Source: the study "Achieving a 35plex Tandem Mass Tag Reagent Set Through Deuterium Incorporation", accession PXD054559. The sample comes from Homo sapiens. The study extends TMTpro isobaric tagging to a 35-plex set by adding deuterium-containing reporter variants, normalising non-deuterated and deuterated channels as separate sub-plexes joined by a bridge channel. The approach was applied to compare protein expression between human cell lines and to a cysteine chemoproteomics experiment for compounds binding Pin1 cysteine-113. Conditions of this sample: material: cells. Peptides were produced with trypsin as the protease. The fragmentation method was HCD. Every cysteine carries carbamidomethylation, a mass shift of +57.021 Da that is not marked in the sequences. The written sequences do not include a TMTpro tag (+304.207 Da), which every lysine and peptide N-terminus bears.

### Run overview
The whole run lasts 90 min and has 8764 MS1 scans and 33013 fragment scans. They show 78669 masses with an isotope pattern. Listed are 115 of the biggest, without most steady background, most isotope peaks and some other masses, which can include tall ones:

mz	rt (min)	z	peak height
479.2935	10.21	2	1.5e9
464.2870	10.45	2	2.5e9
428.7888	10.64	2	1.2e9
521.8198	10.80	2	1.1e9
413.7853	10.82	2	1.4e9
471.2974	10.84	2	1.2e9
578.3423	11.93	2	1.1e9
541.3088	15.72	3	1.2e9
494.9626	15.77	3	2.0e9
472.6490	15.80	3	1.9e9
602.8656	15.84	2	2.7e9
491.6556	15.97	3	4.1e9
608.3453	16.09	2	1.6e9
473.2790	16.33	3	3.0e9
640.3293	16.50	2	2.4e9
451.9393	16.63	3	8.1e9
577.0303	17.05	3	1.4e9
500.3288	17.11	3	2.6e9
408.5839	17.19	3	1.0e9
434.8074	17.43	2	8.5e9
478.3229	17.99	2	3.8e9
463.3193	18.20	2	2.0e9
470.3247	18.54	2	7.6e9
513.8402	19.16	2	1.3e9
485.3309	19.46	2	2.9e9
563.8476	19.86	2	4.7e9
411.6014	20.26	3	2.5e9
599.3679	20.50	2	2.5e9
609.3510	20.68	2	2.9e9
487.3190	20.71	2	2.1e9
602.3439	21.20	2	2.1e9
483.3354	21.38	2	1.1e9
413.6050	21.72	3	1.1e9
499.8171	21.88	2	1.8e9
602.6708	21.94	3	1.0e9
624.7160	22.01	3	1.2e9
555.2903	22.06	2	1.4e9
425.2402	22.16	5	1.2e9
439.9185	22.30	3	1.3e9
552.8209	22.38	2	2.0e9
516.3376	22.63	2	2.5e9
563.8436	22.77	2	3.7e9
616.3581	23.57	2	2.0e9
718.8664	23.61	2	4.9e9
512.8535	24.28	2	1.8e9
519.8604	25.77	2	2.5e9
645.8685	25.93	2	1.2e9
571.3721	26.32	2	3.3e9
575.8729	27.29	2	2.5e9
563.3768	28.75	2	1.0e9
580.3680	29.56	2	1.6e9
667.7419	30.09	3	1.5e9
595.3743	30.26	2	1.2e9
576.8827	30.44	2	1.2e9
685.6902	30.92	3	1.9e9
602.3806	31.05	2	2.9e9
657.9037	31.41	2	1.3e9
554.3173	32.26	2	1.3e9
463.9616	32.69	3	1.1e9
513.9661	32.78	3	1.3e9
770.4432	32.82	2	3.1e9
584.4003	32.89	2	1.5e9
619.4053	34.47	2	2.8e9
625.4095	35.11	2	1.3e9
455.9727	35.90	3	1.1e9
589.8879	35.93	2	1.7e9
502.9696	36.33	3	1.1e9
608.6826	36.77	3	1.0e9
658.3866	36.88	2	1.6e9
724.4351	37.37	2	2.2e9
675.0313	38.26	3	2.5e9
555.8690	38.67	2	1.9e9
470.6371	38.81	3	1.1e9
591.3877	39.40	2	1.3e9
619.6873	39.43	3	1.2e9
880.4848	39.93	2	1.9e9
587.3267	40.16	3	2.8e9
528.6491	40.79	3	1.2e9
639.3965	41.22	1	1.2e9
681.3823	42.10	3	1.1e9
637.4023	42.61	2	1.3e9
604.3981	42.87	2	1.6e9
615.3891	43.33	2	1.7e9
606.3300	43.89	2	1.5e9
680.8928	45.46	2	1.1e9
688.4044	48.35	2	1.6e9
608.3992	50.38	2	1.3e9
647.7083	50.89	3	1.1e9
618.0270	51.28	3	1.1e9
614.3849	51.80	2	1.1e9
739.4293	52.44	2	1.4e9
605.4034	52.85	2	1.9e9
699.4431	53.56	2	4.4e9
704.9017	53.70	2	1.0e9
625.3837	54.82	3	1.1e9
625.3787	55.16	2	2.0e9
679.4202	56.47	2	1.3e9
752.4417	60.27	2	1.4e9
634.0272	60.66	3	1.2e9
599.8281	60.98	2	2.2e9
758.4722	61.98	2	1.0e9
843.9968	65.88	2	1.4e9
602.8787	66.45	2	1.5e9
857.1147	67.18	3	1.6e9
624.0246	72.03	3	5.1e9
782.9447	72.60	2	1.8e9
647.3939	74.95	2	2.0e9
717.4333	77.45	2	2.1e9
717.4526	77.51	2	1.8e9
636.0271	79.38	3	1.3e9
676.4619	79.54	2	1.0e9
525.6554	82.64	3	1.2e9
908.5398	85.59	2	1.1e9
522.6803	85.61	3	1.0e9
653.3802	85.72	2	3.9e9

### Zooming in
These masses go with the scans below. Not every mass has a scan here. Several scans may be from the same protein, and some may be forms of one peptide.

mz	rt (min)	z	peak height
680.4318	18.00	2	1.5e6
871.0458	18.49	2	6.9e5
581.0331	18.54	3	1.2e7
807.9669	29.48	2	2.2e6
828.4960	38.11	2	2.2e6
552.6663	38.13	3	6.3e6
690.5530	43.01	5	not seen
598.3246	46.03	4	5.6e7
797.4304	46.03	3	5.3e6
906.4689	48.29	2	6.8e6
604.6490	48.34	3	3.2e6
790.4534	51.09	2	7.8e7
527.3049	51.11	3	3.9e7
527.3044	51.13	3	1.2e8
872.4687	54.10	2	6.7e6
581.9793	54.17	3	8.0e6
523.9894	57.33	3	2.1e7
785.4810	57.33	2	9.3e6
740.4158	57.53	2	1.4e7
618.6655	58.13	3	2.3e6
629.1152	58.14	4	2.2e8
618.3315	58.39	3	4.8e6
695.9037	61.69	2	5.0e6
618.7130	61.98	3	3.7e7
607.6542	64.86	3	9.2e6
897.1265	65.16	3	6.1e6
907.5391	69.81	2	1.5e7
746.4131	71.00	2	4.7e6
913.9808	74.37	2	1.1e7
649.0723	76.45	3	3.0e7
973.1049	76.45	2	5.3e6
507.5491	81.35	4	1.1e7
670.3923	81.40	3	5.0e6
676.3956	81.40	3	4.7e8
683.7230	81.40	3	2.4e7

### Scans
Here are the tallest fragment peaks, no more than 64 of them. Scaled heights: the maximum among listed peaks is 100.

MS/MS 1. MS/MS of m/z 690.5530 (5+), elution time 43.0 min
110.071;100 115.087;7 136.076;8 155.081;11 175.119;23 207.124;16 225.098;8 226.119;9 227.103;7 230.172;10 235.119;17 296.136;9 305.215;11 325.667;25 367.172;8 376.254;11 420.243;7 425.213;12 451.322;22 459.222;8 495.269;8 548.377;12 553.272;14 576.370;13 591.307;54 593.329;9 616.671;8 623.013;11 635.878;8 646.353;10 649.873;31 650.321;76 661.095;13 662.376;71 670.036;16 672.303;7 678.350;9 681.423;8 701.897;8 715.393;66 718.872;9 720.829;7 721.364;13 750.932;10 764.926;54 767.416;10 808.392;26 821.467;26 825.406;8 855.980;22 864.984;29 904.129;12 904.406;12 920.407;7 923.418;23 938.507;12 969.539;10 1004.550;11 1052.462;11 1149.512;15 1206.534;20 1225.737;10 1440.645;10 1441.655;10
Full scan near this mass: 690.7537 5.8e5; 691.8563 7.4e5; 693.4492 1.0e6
Best match: MYPHRPVLMVISHAAPHGPEDSAPQYSR isolated at M+1
Reliability: very high
Protein: Extracellular sulfatase Sulf-2 (SULF2, Q8IWU5)
Fragment annotation: 110.071 = immonium H; 650.321 = y5; 715.393 = b9^2; 764.926 = b10^2; 649.873 = b8^2; 864.984 = b12^2; 808.392 = y7; 821.467 = b11^2; 325.667 = y5^2; 175.119 = y1; 923.418 = y8; 855.980 = b12-18^2; 1206.534 = y11; 235.119 = internal PH; 207.124 = internal PH-28; 670.036 = b15^3; 1149.512 = y10; 553.272 = y4; 721.364 = y6; 425.213 = y3; 1004.550 = b15^2; 155.081 = internal GP; 1052.462 = y9; 305.215 = intact tag; 1441.655 = y13 isotope; 1440.645 = y13; 646.353 = b14^3; 593.329 = b7^2; 226.119 = internal PQ; 296.136 = internal SHA; 495.269 = b5^2; 225.098 = internal SH; 367.172 = internal SHAA; 136.076 = immonium Y; 227.103 = internal PE; 720.829 = y13^2; 672.303 = y12^2

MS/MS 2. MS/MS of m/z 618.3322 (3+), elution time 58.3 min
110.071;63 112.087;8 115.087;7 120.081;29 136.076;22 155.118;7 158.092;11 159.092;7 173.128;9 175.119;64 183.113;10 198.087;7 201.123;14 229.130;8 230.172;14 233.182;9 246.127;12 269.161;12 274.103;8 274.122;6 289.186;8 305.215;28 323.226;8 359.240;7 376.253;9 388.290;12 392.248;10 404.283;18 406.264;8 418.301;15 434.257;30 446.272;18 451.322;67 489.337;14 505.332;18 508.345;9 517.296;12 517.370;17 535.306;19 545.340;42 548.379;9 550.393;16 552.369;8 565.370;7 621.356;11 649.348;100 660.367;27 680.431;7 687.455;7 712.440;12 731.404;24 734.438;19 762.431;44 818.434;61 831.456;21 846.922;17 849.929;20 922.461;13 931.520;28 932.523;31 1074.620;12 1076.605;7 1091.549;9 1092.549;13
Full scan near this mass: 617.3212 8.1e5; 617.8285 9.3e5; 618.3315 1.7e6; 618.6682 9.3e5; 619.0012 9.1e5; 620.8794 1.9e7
Best match: ETNLCLSADVSLAR
Reliability: very high
Protein: Uridine 5'-monophosphate synthase (UMPS, P11172)
Fragment annotation: 649.348 = b3; 175.119 = y1; 818.434 = y8; 762.431 = b4; 545.340 = y5; 932.523 = y9 isotope; 434.257 = b1; 305.215 = intact tag; 931.520 = y9; 660.367 = y6; 731.404 = y7; 734.438 = a4; 535.306 = b2; 446.272 = y4; 201.123 = internal LS; 922.461 = b5; 246.127 = internal LC-28; 517.296 = b2-18; 158.092 = y1-17; 621.356 = a3; 183.113 = internal LS-18; 173.128 = internal LS-28; 1091.549 = y10; 112.087 = immonium R-17; 229.130 = y2-17; 274.103 = internal SAD; 406.264 = a1; 359.240 = y3; 274.122 = internal LC

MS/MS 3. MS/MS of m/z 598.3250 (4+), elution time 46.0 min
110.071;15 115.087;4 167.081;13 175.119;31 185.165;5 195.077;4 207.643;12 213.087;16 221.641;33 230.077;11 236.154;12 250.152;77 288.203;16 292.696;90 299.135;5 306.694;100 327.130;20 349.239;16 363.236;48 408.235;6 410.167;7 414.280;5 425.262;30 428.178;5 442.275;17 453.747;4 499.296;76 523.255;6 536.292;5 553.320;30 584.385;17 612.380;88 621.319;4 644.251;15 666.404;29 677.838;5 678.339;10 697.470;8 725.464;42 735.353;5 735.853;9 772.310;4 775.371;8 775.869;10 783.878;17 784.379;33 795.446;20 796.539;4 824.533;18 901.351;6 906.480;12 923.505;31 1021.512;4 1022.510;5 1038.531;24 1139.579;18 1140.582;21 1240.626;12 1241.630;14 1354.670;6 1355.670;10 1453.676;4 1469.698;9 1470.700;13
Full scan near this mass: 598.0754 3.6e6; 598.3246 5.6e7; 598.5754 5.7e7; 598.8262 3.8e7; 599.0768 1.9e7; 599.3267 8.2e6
Best match: HGLLVPN[Deamidated]NTTDQELQHIR
Reliability: high
Could also be: HGLLVPNN[Deamidated]TTDQELQHIR (very low)
Protein: Eukaryotic translation initiation factor 6 (EIF6, P56537)
Fragment annotation for the leading candidate: 306.694 = b3^2; 612.380 = b3; 250.152 = b2^2; 499.296 = b2; 363.236 = b4^2; 725.464 = b4; 221.641 = b1^2; 923.505 = y7; 175.119 = y1; 553.320 = y4; 425.262 = y3; 666.404 = y5; 1038.531 = y8; 1140.582 = y9 isotope; 795.446 = y6; 327.130 = internal PN[Deamidated]N; 1139.579 = y9; 824.533 = b5; 584.385 = a3; 442.275 = b1; 783.878 = y13^2; 288.203 = y2; 213.087 = internal PN[Deamidated]; 644.251 = internal PN[Deamidated]NTTD; 110.071 = immonium H; 1241.630 = y10 isotope; 1470.700 = y12 isotope; 906.480 = y7-17; 1240.626 = y10; 230.077 = internal N[Deamidated]N; 775.869 = y13-17^2 isotope; 1355.670 = y11 isotope; 1469.698 = y12; 697.470 = a4; 775.371 = y13-17^2; 1354.670 = y11; 408.235 = y3-17; 414.280 = a1; 677.838 = y11^2; 536.292 = y4-17; 735.353 = y12^2; 428.178 = internal PN[Deamidated]NT; 1022.510 = y8-17 isotope; 453.747 = y7-17^2; 1021.512 = y8-17; 796.539 = a5

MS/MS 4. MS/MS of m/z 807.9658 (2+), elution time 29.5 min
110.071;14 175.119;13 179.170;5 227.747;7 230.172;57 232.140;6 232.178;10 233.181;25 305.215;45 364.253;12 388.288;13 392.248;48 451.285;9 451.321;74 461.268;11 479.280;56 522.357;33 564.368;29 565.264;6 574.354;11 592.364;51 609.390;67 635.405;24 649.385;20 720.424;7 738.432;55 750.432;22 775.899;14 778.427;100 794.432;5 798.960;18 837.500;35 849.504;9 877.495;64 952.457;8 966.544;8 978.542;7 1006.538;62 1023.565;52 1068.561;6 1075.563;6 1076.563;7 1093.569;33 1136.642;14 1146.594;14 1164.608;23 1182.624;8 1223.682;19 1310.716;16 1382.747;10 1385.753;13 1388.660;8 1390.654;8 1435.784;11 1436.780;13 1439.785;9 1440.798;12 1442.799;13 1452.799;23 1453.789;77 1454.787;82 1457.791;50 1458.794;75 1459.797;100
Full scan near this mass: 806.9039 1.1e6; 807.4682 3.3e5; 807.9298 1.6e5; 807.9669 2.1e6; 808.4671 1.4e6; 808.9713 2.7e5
Best match: SSIGEVESAK
Reliability: very high
Protein: ELAV-like protein 1 (ELAVL1, Q15717)
Fragment annotation: 778.427 = b5; 451.321 = y1; 609.390 = y3; 877.495 = b6; 1006.538 = b7; 479.280 = b2; 738.432 = y4; 1023.565 = y7; 592.364 = b3; 392.248 = b1; 305.215 = intact tag; 837.500 = y5; 522.357 = y2; 1093.569 = b8; 564.368 = a3; 1164.608 = b9; 750.432 = a5; 649.385 = b4; 1223.682 = y9; 798.960 = precursor-18^2; 1136.642 = y8; 1146.594 = b9-18; 364.253 = a1; 461.268 = b2-18; 574.354 = b3-18; 849.504 = a6; 451.285 = a2; 966.544 = y6; 978.542 = a7; 720.424 = y4-18; 1075.563 = b8-18

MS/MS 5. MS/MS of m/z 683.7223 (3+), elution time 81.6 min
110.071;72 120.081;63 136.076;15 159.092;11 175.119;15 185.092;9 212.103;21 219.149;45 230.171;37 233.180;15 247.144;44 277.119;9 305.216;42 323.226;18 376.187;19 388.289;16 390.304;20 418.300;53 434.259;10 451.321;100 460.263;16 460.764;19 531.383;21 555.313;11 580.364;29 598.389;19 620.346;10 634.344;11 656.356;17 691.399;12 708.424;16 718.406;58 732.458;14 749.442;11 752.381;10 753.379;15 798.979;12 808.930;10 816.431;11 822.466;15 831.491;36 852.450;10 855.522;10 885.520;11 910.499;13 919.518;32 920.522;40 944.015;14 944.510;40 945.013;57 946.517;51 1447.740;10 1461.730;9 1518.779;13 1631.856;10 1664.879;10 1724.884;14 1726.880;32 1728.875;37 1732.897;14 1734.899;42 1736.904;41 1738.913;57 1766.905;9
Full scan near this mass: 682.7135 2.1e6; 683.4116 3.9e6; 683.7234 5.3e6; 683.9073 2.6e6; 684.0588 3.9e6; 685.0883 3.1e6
Best match: no reliable match

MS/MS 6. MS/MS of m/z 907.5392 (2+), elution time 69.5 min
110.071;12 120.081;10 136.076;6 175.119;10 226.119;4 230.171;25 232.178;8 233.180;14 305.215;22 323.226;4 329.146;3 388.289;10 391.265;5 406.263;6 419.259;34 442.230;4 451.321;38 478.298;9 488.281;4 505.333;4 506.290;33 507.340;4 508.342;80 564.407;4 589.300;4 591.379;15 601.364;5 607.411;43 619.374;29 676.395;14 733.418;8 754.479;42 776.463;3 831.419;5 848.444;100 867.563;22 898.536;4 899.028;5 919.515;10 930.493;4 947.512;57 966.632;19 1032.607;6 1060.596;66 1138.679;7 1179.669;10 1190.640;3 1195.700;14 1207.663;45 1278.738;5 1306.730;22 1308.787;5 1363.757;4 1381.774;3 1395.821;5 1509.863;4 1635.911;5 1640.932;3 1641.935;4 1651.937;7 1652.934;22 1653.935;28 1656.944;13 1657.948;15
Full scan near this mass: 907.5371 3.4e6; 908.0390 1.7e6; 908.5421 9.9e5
Best match: NSLGGDVLFVGK
Reliability: very high
Protein: 5'-3' exoribonuclease 2 (XRN2, Q9H0D6)
Fragment annotation: 848.444 = b6; 508.342 = y2; 1060.596 = b8; 947.512 = b7; 1207.663 = b9; 607.411 = y3; 754.479 = y4; 451.321 = y1; 419.259 = b1; 506.290 = b2; 619.374 = b3; 1306.730 = b10; 305.215 = intact tag; 867.563 = y5; 966.632 = y6; 591.379 = a3; 1195.700 = y9; 676.395 = b4; 120.081 = immonium F; 1179.669 = a9; 919.515 = a7; 478.298 = a2; 733.418 = b5; 1138.679 = y8; 1032.607 = a8; 1395.821 = y11; 899.028 = precursor-17^2; 831.419 = b6-17; 391.265 = a1; 601.364 = b3-18; 1278.738 = a10; 1308.787 = y10; 898.536 = precursor-18^2; 1363.757 = b11; 488.281 = b2-18; 930.493 = b7-17; 329.146 = internal GGDV; 1190.640 = b9-17

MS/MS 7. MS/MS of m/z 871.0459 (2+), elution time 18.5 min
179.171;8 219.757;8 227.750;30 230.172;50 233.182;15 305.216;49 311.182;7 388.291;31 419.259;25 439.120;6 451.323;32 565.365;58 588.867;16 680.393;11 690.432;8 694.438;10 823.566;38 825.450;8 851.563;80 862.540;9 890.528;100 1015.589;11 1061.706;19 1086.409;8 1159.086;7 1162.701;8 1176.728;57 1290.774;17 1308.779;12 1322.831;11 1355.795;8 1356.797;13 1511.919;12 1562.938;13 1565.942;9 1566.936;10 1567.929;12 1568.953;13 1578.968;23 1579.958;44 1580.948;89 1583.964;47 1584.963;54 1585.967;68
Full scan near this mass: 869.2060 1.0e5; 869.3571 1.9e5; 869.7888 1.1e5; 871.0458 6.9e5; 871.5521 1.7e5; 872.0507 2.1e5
Best match: NKPLDNK
Reliability: high
Protein: E3 ubiquitin-protein ligase RBBP6 (RBBP6, Q7Z6E9)
Fragment annotation: 890.528 = y5; 851.563 = b2; 565.365 = y2; 1176.728 = b5; 305.216 = intact tag; 823.566 = a2; 451.323 = y1; 419.259 = b1; 1061.706 = b4; 1290.774 = b6; 588.867 = b5^2; 1322.831 = y6; 680.393 = y3; 862.540 = precursor-17^2

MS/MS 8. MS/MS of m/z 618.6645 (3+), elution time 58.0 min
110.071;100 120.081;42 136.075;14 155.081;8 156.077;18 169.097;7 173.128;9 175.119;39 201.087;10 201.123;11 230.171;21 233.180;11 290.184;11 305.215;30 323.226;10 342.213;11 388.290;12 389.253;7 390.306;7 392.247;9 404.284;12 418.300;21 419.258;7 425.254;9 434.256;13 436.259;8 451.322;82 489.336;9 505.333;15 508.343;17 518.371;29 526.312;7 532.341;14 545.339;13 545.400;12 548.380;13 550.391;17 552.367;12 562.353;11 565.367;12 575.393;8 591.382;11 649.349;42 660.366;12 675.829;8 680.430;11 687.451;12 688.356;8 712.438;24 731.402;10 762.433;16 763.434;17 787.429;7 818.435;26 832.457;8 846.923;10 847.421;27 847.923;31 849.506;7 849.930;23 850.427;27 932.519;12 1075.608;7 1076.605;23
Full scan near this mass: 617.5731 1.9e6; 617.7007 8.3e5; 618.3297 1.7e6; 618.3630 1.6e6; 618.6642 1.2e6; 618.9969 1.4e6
Best match: ETNLCLSADVSLAR isolated at M+1
Reliability: very high
Protein: Uridine 5'-monophosphate synthase (UMPS, P11172)
Fragment annotation: 649.349 = b3; 175.119 = y1; 305.215 = intact tag; 818.435 = y8; 763.434 = b4 isotope; 762.433 = b4; 434.256 = b1; 545.339 = y5; 660.366 = y6; 342.213 = y3-17; 731.402 = y7

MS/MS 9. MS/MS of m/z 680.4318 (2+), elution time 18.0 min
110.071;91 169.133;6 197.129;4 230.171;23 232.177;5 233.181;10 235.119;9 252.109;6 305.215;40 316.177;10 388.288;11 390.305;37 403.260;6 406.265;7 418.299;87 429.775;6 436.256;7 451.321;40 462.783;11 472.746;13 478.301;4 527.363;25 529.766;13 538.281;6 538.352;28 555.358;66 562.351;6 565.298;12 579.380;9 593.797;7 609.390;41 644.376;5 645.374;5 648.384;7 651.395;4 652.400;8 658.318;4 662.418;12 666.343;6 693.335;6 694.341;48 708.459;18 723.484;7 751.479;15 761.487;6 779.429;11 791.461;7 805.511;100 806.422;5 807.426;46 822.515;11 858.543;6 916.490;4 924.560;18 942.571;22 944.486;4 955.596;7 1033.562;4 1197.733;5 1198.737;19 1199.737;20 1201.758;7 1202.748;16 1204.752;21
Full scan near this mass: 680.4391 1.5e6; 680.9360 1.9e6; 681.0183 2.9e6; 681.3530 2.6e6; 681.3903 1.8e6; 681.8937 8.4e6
Best match: IHPVASK
Reliability: very high
Protein: Uridine 5'-monophosphate synthase (UMPS, P11172)
Fragment annotation: 805.511 = y5; 110.071 = immonium H; 418.299 = b1; 555.358 = b2; 609.390 = y3; 451.321 = y1; 305.215 = intact tag; 390.305 = a1; 538.352 = y2; 527.363 = a2; 942.571 = y6; 708.459 = y4; 924.560 = y6-18; 751.479 = b4; 462.783 = y6-18^2; 822.515 = b5; 235.119 = internal HP; 723.484 = a4; 403.260 = y5^2; 169.133 = internal PV-28; 197.129 = internal PV

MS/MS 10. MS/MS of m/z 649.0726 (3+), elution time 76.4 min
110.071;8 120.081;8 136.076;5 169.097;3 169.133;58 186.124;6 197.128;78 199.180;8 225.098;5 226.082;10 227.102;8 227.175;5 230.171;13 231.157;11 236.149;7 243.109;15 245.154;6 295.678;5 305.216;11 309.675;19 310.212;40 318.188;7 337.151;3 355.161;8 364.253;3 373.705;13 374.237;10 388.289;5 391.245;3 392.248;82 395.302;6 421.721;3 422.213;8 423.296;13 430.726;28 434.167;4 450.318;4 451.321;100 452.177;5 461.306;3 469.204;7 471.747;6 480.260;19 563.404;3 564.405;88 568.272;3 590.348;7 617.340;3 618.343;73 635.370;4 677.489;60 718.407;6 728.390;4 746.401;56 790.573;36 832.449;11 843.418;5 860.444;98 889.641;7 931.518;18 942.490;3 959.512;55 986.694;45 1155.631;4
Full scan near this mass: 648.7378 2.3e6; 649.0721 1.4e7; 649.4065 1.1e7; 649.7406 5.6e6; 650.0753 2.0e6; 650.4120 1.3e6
Best match: SPEQNVPVILLK
Reliability: very high
Protein: IQ calmodulin-binding motif-containing protein 1 (IQCB1, Q15051)
Fragment annotation: 451.321 = y1; 860.444 = b5; 564.405 = y2; 392.248 = b1; 197.128 = internal VP; 618.343 = b3; 677.489 = y3; 169.133 = internal VP-28; 746.401 = b4; 959.512 = b6; 986.694 = y6; 310.212 = internal PVI; 790.573 = y4; 931.518 = a6; 243.109 = internal QN; 423.296 = internal PVIL; 832.449 = a5; 305.216 = intact tag; 199.180 = internal IL-28; 227.102 = internal PE; 355.161 = internal PEQ; 590.348 = a3; 889.641 = y5; 469.204 = internal PEQN; 718.407 = a4; 227.175 = internal IL; 843.418 = b5-17; 1155.631 = b8; 728.390 = b4-18; 364.253 = a1; 942.490 = b6-17; 568.272 = internal PEQNV; 461.306 = a2; 337.151 = internal PEQ-18

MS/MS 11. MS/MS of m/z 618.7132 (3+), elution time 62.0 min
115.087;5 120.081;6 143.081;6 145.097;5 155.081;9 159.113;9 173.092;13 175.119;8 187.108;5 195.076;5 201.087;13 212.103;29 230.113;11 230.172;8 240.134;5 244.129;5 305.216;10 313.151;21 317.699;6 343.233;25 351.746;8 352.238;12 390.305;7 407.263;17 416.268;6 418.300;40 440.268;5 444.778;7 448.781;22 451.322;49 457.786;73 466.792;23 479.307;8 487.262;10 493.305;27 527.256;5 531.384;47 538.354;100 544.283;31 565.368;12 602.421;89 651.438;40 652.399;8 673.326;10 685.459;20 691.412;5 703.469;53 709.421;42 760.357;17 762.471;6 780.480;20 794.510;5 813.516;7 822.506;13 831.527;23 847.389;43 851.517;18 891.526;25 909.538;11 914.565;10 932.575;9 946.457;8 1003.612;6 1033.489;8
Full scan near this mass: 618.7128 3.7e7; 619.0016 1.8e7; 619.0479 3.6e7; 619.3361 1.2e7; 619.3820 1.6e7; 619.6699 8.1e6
Best match: LLATQTAAELSK
Reliability: very high
Protein: Isoform 2 of NADH dehydrogenase [ubiquinone] flavoprotein 3, mitochondrial (NDUFV3, P56181-2)
Fragment annotation: 538.354 = y2; 602.421 = b3; 703.469 = b4; 451.322 = y1; 531.384 = b2; 418.300 = b1; 651.438 = y3; 212.103 = internal TQ-18; 831.527 = b5; 780.480 = y4; 685.459 = b4-18; 851.517 = y5; 173.092 = internal AT; 201.087 = internal AE; 230.113 = internal TQ; 914.565 = b6-18; 305.216 = intact tag; 155.081 = internal AT-18; 932.575 = b6; 390.305 = a1; 813.516 = b5-18; 143.081 = internal AA; 762.471 = y4-18; 1003.612 = b7; 145.097 = internal AT-28; 244.129 = internal TAA; 115.087 = internal AA-28

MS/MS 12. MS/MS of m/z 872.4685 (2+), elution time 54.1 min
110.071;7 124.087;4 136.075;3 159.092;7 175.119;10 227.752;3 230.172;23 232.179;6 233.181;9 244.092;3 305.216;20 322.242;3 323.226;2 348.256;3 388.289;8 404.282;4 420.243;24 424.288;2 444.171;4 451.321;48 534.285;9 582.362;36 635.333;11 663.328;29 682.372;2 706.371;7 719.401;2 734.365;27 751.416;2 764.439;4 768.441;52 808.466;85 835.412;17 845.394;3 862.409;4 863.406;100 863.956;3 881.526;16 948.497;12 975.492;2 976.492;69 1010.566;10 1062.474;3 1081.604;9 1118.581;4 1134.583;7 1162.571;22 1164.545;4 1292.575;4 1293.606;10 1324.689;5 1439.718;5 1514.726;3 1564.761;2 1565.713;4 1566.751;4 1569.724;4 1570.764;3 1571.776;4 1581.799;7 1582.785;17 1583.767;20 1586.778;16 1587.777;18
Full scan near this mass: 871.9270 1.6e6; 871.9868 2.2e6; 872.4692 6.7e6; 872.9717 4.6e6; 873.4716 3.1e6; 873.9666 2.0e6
Best match: DNEAEIWMK
Reliability: very high
Protein: Protein O-mannosyl-transferase TMTC3 (TMTC3, Q6ZXV5)
Fragment annotation: 863.406 = b5; 976.492 = b6; 768.441 = y3; 451.321 = y1; 582.362 = y2; 663.328 = b3; 734.365 = b4; 420.243 = b1; 1162.571 = b7; 305.216 = intact tag; 835.412 = a5; 881.526 = y4; 948.497 = a6; 635.333 = a3; 1293.606 = b8; 1010.566 = y5; 534.285 = b2; 1081.604 = y6; 159.092 = immonium W; 1134.583 = a7; 706.371 = a4; 1324.689 = y8; 444.171 = internal NEAE; 845.394 = b5-18; 863.956 = precursor-17^2; 244.092 = internal NE; 751.416 = y3-17

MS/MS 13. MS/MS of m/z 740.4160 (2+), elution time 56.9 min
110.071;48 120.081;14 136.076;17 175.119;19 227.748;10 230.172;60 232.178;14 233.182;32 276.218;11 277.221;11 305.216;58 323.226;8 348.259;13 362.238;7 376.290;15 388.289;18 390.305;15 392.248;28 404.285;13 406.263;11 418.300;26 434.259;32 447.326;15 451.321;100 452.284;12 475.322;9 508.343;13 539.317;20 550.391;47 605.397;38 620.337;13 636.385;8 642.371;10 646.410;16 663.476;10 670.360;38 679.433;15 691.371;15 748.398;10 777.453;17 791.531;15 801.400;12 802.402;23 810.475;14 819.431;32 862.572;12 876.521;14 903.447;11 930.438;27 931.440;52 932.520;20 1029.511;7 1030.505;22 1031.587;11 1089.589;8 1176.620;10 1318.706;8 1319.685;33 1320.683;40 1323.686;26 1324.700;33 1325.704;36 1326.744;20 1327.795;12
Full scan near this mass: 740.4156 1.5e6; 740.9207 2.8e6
Best match: SFMMEVK
Reliability: very high
Protein: E3 ubiquitin-protein ligase RBBP6 (RBBP6, Q7Z6E9)
Fragment annotation: 451.321 = y1; 305.216 = intact tag; 550.391 = y2; 670.360 = b3; 392.248 = b1; 930.438 = b5; 539.317 = b2; 679.433 = y3; 120.081 = immonium F; 810.475 = y4; 801.400 = b4; 1029.511 = b6

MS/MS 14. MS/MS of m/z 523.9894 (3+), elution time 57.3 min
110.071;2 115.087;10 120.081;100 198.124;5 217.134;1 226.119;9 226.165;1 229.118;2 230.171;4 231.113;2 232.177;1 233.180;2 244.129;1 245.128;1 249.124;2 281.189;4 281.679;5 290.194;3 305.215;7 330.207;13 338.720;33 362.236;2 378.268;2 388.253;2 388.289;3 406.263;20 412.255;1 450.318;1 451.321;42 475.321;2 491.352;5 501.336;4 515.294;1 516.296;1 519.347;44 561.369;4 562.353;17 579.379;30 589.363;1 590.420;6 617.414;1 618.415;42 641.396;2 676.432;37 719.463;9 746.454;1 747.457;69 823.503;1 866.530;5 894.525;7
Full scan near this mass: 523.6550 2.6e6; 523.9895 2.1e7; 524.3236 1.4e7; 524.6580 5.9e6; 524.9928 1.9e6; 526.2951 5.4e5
Best match: TLVEFPQK
Reliability: very high
Protein: Isoform 2 of NADH dehydrogenase [ubiquinone] flavoprotein 3, mitochondrial (NDUFV3, P56181-2)
Fragment annotation: 120.081 = immonium F; 747.457 = b4; 519.347 = b2; 618.415 = b3; 451.321 = y1; 676.432 = y3; 338.720 = y3^2; 579.379 = y2; 406.263 = b1; 562.353 = y2-17; 330.207 = y3-17^2; 226.119 = internal PQ; 719.463 = a4; 305.215 = intact tag; 894.525 = b5; 590.420 = a3; 281.679 = y2-17^2; 198.124 = internal PQ-28; 866.530 = a5; 491.352 = a2; 501.336 = b2-18; 561.369 = y2-18; 290.194 = y2^2; 378.268 = a1; 229.118 = internal VE; 217.134 = internal FP-28; 245.128 = internal FP; 412.255 = y4^2; 823.503 = y4; 226.165 = y1^2

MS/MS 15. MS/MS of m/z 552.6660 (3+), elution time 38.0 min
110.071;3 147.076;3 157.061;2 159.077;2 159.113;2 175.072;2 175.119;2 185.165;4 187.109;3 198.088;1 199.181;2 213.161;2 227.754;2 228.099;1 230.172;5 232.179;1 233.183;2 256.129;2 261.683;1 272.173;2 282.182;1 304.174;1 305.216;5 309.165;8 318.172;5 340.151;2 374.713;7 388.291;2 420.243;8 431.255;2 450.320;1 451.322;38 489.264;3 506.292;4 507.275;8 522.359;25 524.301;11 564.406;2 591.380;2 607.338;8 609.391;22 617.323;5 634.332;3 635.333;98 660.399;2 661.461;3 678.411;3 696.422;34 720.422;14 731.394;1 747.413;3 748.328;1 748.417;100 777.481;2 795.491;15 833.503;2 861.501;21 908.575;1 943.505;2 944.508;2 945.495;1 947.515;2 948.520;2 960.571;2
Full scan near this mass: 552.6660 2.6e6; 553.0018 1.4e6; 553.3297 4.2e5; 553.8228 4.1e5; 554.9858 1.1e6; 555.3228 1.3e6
Best match: DSQLIVSSAK
Reliability: very high
Protein: Wings apart-like protein homolog (WAPL, Q7Z5K2)
Fragment annotation: 748.417 = b4; 635.333 = b3; 451.322 = y1; 696.422 = y4; 522.359 = y2; 609.391 = y3; 861.501 = b5; 795.491 = y5; 720.422 = a4; 420.243 = b1; 607.338 = a3; 507.275 = b2; 617.323 = b3-18; 305.216 = intact tag; 185.165 = internal IV-28; 678.411 = y4-18; 147.076 = internal SS-28; 489.264 = b2-18; 187.109 = internal VS; 591.380 = y3-18; 213.161 = internal IV; 175.072 = internal SS; 159.113 = internal VS-28; 833.503 = a5; 777.481 = y5-18; 159.077 = internal SA; 157.061 = internal SS-18; 960.571 = b6; 908.575 = y6; 261.683 = y2^2; 731.394 = b4-17

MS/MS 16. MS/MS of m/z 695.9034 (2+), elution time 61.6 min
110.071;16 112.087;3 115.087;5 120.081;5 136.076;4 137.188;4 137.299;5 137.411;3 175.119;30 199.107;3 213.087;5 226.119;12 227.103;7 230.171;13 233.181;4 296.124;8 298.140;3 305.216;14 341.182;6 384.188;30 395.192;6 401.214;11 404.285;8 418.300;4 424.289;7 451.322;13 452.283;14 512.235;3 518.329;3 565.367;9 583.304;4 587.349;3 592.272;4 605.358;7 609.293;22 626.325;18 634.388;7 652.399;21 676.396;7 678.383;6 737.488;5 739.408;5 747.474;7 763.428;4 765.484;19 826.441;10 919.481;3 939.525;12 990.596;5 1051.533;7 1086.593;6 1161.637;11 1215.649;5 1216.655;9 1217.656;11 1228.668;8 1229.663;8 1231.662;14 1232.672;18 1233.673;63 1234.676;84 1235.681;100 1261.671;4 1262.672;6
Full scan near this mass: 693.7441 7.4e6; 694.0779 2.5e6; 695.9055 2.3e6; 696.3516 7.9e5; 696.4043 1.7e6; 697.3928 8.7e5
Best match: FLSLPQPER
Reliability: very high
Protein: DNA-binding protein SATB1 (SATB1, Q01826)
Fragment annotation: 175.119 = y1; 384.188 = y3-17; 609.293 = y5-17; 652.399 = b3; 765.484 = b4; 626.325 = y5; 305.216 = intact tag; 452.283 = b1; 939.525 = y8; 401.214 = y3; 826.441 = y7; 565.367 = b2; 424.289 = a1; 634.388 = b3-18; 747.474 = b4-18; 990.596 = b6; 737.488 = a4; 120.081 = immonium F; 739.408 = y6; 112.087 = immonium R-17

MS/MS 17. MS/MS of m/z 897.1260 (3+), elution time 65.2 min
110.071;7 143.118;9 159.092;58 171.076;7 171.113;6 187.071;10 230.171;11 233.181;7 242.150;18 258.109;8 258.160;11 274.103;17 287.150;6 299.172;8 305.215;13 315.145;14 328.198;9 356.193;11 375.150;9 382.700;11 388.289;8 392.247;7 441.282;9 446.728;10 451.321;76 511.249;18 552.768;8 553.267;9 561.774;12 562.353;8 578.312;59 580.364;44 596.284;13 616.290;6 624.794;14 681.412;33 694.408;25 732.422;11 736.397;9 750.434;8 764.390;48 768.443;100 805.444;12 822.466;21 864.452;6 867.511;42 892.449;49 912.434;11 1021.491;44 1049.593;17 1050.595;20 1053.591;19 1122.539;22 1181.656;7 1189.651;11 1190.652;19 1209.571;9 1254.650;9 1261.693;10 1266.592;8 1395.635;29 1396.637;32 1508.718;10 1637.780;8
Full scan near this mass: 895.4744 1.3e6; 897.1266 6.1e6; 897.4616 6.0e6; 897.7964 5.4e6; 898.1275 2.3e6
Best match: SGEWQETSGEIQWVSTEK
Reliability: very high
Protein: Wings apart-like protein homolog (WAPL, Q7Z5K2)
Fragment annotation: 768.443 = y4; 451.321 = y1; 578.312 = b3; 159.092 = immonium W; 892.449 = b5; 764.390 = b4; 580.364 = y2; 1021.491 = b6; 867.511 = y5; 681.412 = y3; 1396.637 = b10 isotope; 1395.635 = b10; 1122.539 = b7; 1053.591 = y6; 242.150 = internal IQ; 274.103 = internal SGE; 315.145 = internal WQ; 305.215 = intact tag; 1508.718 = b11; 187.071 = internal GE; 736.397 = a4; 375.150 = internal ETSG; 1209.571 = b8; 750.434 = y4-18; 562.353 = y2-18; 258.109 = internal QE; 1266.592 = b9; 392.247 = b1; 1181.656 = y7; 864.452 = a5; 287.150 = internal WQ-28

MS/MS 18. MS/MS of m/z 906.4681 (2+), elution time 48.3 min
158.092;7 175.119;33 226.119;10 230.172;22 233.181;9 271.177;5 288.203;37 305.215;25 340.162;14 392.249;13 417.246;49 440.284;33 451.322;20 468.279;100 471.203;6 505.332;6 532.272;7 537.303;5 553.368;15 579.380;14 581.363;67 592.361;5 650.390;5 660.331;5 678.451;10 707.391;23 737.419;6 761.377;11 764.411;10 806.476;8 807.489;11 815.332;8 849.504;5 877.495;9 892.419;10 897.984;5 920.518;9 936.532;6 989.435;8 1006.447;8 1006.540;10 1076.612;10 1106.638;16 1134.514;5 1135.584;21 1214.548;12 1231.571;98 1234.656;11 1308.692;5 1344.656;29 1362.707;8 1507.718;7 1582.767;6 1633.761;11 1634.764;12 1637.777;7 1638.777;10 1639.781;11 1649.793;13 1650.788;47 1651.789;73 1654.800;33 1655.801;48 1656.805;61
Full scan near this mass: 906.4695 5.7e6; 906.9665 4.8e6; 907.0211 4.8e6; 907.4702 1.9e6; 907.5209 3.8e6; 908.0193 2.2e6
Best match: YLPQNMTQDELR
Reliability: very high
Protein: ELAV-like protein 1 (ELAVL1, Q15717)
Fragment annotation: 468.279 = b1; 1231.571 = y10; 581.363 = b2; 417.246 = y3; 288.203 = y2; 175.119 = y1; 440.284 = a1; 1344.656 = y11; 305.215 = intact tag; 1135.584 = b7-17; 553.368 = a2; 340.162 = internal PQN; 1214.548 = y10-17; 761.377 = y6; 892.419 = y7; 226.119 = internal PQ; 920.518 = b5; 806.476 = b4; 989.435 = y8-17; 1507.718 = b10-17; 158.092 = y1-17; 532.272 = y4; 471.203 = internal PQNM; 1134.514 = y9; 271.177 = y2-17; 660.331 = y5

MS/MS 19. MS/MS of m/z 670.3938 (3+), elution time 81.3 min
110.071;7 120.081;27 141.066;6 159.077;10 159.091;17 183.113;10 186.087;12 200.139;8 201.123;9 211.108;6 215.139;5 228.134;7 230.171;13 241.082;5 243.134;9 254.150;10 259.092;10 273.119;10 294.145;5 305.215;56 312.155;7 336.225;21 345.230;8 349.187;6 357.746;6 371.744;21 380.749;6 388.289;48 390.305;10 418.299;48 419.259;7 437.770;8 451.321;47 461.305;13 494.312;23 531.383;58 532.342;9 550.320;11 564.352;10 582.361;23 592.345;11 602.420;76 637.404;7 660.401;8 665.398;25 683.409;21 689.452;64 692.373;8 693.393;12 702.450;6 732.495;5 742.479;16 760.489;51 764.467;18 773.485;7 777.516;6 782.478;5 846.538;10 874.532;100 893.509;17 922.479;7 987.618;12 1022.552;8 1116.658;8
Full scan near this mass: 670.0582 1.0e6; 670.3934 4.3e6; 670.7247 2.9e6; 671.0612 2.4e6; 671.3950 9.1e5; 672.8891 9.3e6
Best match: no confident match

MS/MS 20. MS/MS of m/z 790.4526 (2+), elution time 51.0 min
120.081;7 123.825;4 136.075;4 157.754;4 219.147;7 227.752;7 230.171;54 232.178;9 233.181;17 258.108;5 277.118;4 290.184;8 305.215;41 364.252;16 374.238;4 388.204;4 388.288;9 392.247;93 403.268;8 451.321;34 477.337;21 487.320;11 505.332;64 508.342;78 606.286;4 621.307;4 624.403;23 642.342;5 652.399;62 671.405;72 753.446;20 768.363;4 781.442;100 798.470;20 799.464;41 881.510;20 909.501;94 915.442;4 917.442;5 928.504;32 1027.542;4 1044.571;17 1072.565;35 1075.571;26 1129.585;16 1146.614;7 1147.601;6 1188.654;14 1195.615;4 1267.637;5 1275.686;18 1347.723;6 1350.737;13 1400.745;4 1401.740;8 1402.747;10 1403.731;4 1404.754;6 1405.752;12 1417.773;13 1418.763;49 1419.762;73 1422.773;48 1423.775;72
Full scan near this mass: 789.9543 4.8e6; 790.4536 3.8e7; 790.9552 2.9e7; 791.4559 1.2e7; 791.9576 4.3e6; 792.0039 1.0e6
Best match: SLFEQYGK
Reliability: very high
Protein: RNA-binding protein 4 (RBM4, Q9BWF3) (or a close relative)
Fragment annotation: 781.442 = b4; 909.501 = b5; 392.247 = b1; 508.342 = y2; 671.405 = y3; 505.332 = b2; 652.399 = b3; 799.464 = y4; 305.215 = intact tag; 1072.565 = b6; 451.321 = y1; 928.504 = y5; 1075.571 = y6; 624.403 = a3; 477.337 = a2; 881.510 = a5; 753.446 = a4; 1044.571 = a6; 1129.585 = b7; 364.252 = a1; 1188.654 = y7; 487.320 = b2-18; 120.081 = immonium F; 258.108 = internal EQ; 277.118 = internal FE; 136.075 = immonium Y

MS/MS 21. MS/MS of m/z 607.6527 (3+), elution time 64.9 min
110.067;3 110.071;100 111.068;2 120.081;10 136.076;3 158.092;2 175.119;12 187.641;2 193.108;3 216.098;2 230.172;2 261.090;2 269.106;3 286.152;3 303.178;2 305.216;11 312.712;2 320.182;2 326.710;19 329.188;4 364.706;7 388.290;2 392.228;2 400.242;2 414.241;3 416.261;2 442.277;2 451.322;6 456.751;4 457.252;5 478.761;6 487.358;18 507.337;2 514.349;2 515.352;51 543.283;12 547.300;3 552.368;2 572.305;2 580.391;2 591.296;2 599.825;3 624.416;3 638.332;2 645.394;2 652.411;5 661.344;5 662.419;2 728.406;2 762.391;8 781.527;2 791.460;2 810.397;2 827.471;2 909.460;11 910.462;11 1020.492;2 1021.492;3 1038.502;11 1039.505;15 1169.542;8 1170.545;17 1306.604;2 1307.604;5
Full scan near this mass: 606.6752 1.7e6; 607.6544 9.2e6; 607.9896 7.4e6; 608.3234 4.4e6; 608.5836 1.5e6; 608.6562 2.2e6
Best match: PIHMEFTNMLQR
Reliability: very high
Protein: Extracellular sulfatase Sulf-2 (SULF2, Q8IWU5)
Fragment annotation: 110.071 = immonium H; 515.352 = b2; 326.710 = b3^2; 487.358 = a2; 175.119 = y1; 910.462 = y7 isotope; 305.216 = intact tag; 1038.502 = y8; 909.460 = y7; 120.081 = immonium F; 1169.542 = y9; 762.391 = y6; 652.411 = b3; 661.344 = y5; 457.252 = b5^2 isotope; 456.751 = b5^2; 286.152 = y2-17; 624.416 = a3; 547.300 = y4; 269.106 = internal HM; 416.261 = y3; 261.090 = internal ME; 216.098 = internal TN; 303.178 = y2; 1020.492 = y8-18; 392.228 = b4^2; 158.092 = y1-17; 1306.604 = y10

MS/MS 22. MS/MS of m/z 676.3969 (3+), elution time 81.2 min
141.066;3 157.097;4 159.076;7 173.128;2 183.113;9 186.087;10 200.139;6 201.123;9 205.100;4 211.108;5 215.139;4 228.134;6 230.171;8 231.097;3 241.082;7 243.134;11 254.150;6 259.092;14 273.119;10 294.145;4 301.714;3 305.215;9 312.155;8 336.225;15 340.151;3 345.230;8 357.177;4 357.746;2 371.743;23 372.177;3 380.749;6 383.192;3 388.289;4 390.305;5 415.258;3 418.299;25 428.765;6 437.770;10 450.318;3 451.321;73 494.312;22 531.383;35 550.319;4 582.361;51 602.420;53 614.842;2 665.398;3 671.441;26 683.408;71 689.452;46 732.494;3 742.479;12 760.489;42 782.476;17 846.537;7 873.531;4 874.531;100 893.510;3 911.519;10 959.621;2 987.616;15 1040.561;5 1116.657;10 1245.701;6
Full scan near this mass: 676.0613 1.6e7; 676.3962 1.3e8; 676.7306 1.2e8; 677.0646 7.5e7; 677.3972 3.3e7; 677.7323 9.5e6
Best match: LLASANLEEVTMK
Reliability: very high
Protein: Protein DEK (DEK, P35659)
Fragment annotation: 874.531 = b6; 451.321 = y1; 683.408 = y3; 602.420 = b3; 582.361 = y2; 689.452 = b4; 760.489 = b5; 531.383 = b2; 671.441 = b4-18; 418.299 = b1; 782.476 = y4; 987.616 = b7; 259.092 = internal EE; 742.479 = b5-18; 243.134 = internal LE; 911.519 = y5; 186.087 = internal AN; 273.119 = internal SAN; 1116.657 = b8; 201.123 = internal VT; 183.113 = internal VT-18; 305.215 = intact tag; 846.537 = a6; 241.082 = internal EE-18; 159.076 = internal AS; 200.139 = internal NL-28; 228.134 = internal NL; 1245.701 = b9; 1040.561 = y6; 390.305 = a1; 215.139 = internal LE-28; 357.177 = internal NLE; 732.494 = a5; 141.066 = internal AS-18; 372.177 = internal LEE; 231.097 = internal EE-28; 893.510 = y5-18; 665.398 = y3-18; 959.621 = a7; 173.128 = internal VT-28

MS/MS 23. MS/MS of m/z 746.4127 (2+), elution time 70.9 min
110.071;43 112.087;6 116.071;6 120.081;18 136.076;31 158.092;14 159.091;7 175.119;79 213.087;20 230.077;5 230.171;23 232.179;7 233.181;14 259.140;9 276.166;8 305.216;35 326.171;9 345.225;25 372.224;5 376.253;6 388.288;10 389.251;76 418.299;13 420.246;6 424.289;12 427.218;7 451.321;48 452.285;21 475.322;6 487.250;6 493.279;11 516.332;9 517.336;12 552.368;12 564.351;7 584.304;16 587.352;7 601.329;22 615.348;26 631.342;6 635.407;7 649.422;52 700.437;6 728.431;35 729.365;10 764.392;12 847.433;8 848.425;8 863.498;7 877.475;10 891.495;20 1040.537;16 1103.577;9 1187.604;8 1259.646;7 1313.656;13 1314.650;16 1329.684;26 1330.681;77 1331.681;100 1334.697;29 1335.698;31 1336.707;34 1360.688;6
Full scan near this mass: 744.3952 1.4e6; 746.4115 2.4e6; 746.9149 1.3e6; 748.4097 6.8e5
Best match: FYLYPDITR
Reliability: very high
Protein: Sodium- and chloride-dependent taurine transporter (SLC6A6, P31641)
Fragment annotation: 175.119 = y1; 389.251 = y3; 728.431 = b3; 305.216 = intact tag; 136.076 = immonium Y; 615.348 = b2; 601.329 = y5; 452.285 = b1; 891.495 = b4; 120.081 = immonium F; 584.304 = y5-17; 1040.537 = y8; 158.092 = y1-17; 424.289 = a1; 764.392 = y6; 877.475 = y7; 259.140 = y2-17; 1103.577 = b6; 326.171 = internal PDI; 276.166 = y2; 427.218 = internal PDIT; 587.352 = a2; 863.498 = a4; 700.437 = a3; 487.250 = y4-17; 112.087 = immonium R-17; 372.224 = y3-17

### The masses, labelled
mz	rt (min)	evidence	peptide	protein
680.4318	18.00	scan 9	IHPVASK	UMPS
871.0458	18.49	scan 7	NKPLDNK	RBBP6
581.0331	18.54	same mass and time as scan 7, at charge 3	NKPLDNK	RBBP6
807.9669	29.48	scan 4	SSIGEVESAK	ELAVL1
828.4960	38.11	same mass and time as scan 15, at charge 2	DSQLIVSSAK	WAPL
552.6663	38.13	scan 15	DSQLIVSSAK	WAPL
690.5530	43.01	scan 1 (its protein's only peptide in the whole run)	MYPHRPVLMVISHAAPHGPEDSAPQYSR isolated at M+1	SULF2 (rests on one peptide)
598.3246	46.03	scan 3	HGLLVPN[Deamidated]NTTDQELQHIR (site uncertain)	EIF6
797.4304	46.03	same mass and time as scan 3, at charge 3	HGLLVPN[Deamidated]NTTDQELQHIR (site uncertain)	EIF6
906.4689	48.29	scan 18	YLPQNMTQDELR	ELAVL1
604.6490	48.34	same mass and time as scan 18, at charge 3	YLPQNMTQDELR	ELAVL1
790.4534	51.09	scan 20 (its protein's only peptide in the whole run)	SLFEQYGK	RBM4 (or a close relative) (rests on one peptide)
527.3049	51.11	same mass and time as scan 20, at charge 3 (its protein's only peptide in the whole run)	SLFEQYGK	RBM4 (or a close relative) (rests on one peptide)
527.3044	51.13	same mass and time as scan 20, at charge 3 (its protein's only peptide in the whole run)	SLFEQYGK	RBM4 (or a close relative) (rests on one peptide)
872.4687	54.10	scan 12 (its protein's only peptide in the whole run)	DNEAEIWMK	TMTC3 (rests on one peptide)
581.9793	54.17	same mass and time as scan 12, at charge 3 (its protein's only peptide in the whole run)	DNEAEIWMK	TMTC3 (rests on one peptide)
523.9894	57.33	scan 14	TLVEFPQK	NDUFV3
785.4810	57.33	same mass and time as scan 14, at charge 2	TLVEFPQK	NDUFV3
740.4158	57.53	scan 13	SFMMEVK	RBBP6
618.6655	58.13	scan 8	ETNLCLSADVSLAR isolated at M+1	UMPS
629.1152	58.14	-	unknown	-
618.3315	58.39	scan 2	ETNLCLSADVSLAR	UMPS
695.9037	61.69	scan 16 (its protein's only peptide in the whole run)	FLSLPQPER	SATB1 (rests on one peptide)
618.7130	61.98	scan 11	LLATQTAAELSK	NDUFV3
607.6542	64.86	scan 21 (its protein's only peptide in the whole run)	PIHMEFTNMLQR	SULF2 (rests on one peptide)
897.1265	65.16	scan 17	SGEWQETSGEIQWVSTEK	WAPL
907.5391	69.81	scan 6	NSLGGDVLFVGK	XRN2
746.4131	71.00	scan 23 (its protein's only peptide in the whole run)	FYLYPDITR	SLC6A6 (rests on one peptide)
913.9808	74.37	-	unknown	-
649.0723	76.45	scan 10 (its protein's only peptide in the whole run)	SPEQNVPVILLK	IQCB1 (rests on one peptide)
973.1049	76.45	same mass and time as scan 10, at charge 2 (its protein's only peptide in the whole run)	SPEQNVPVILLK	IQCB1 (rests on one peptide)
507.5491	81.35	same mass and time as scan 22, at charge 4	LLASANLEEVTMK	DEK
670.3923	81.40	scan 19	unknown	-
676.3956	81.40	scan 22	LLASANLEEVTMK	DEK
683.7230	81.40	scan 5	unknown	-

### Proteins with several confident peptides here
- Scans 1 and 21: 2 peptides of Extracellular sulfatase Sulf-2 (SULF2, Q8IWU5). These scans cover residues 210-237 and 270-281 of its 870 residues.
- Scans 2, 8 and 9: 2 peptides of Uridine 5'-monophosphate synthase (UMPS, P11172). These scans cover residues 236-242 and 251-264 of its 480 residues.
- Scans 4 and 18: 2 peptides of ELAV-like protein 1 (ELAVL1, Q15717). These scans cover residues 26-37 and 41-50 of its 326 residues.
- Scans 7 and 13: 2 peptides of E3 ubiquitin-protein ligase RBBP6 (RBBP6, Q7Z6E9). These scans cover residues 197-203 and 1137-1143 of its 1792 residues.
- Scans 11 and 14: 2 peptides of Isoform 2 of NADH dehydrogenase [ubiquinone] flavoprotein 3, mitochondrial (NDUFV3, P56181-2). These scans cover residues 67-78 and 120-127 of its 473 residues.
- Scans 15 and 17: 2 peptides of Wings apart-like protein homolog (WAPL, Q7Z5K2). These scans cover residues 877-886 and 1069-1086 of its 1190 residues.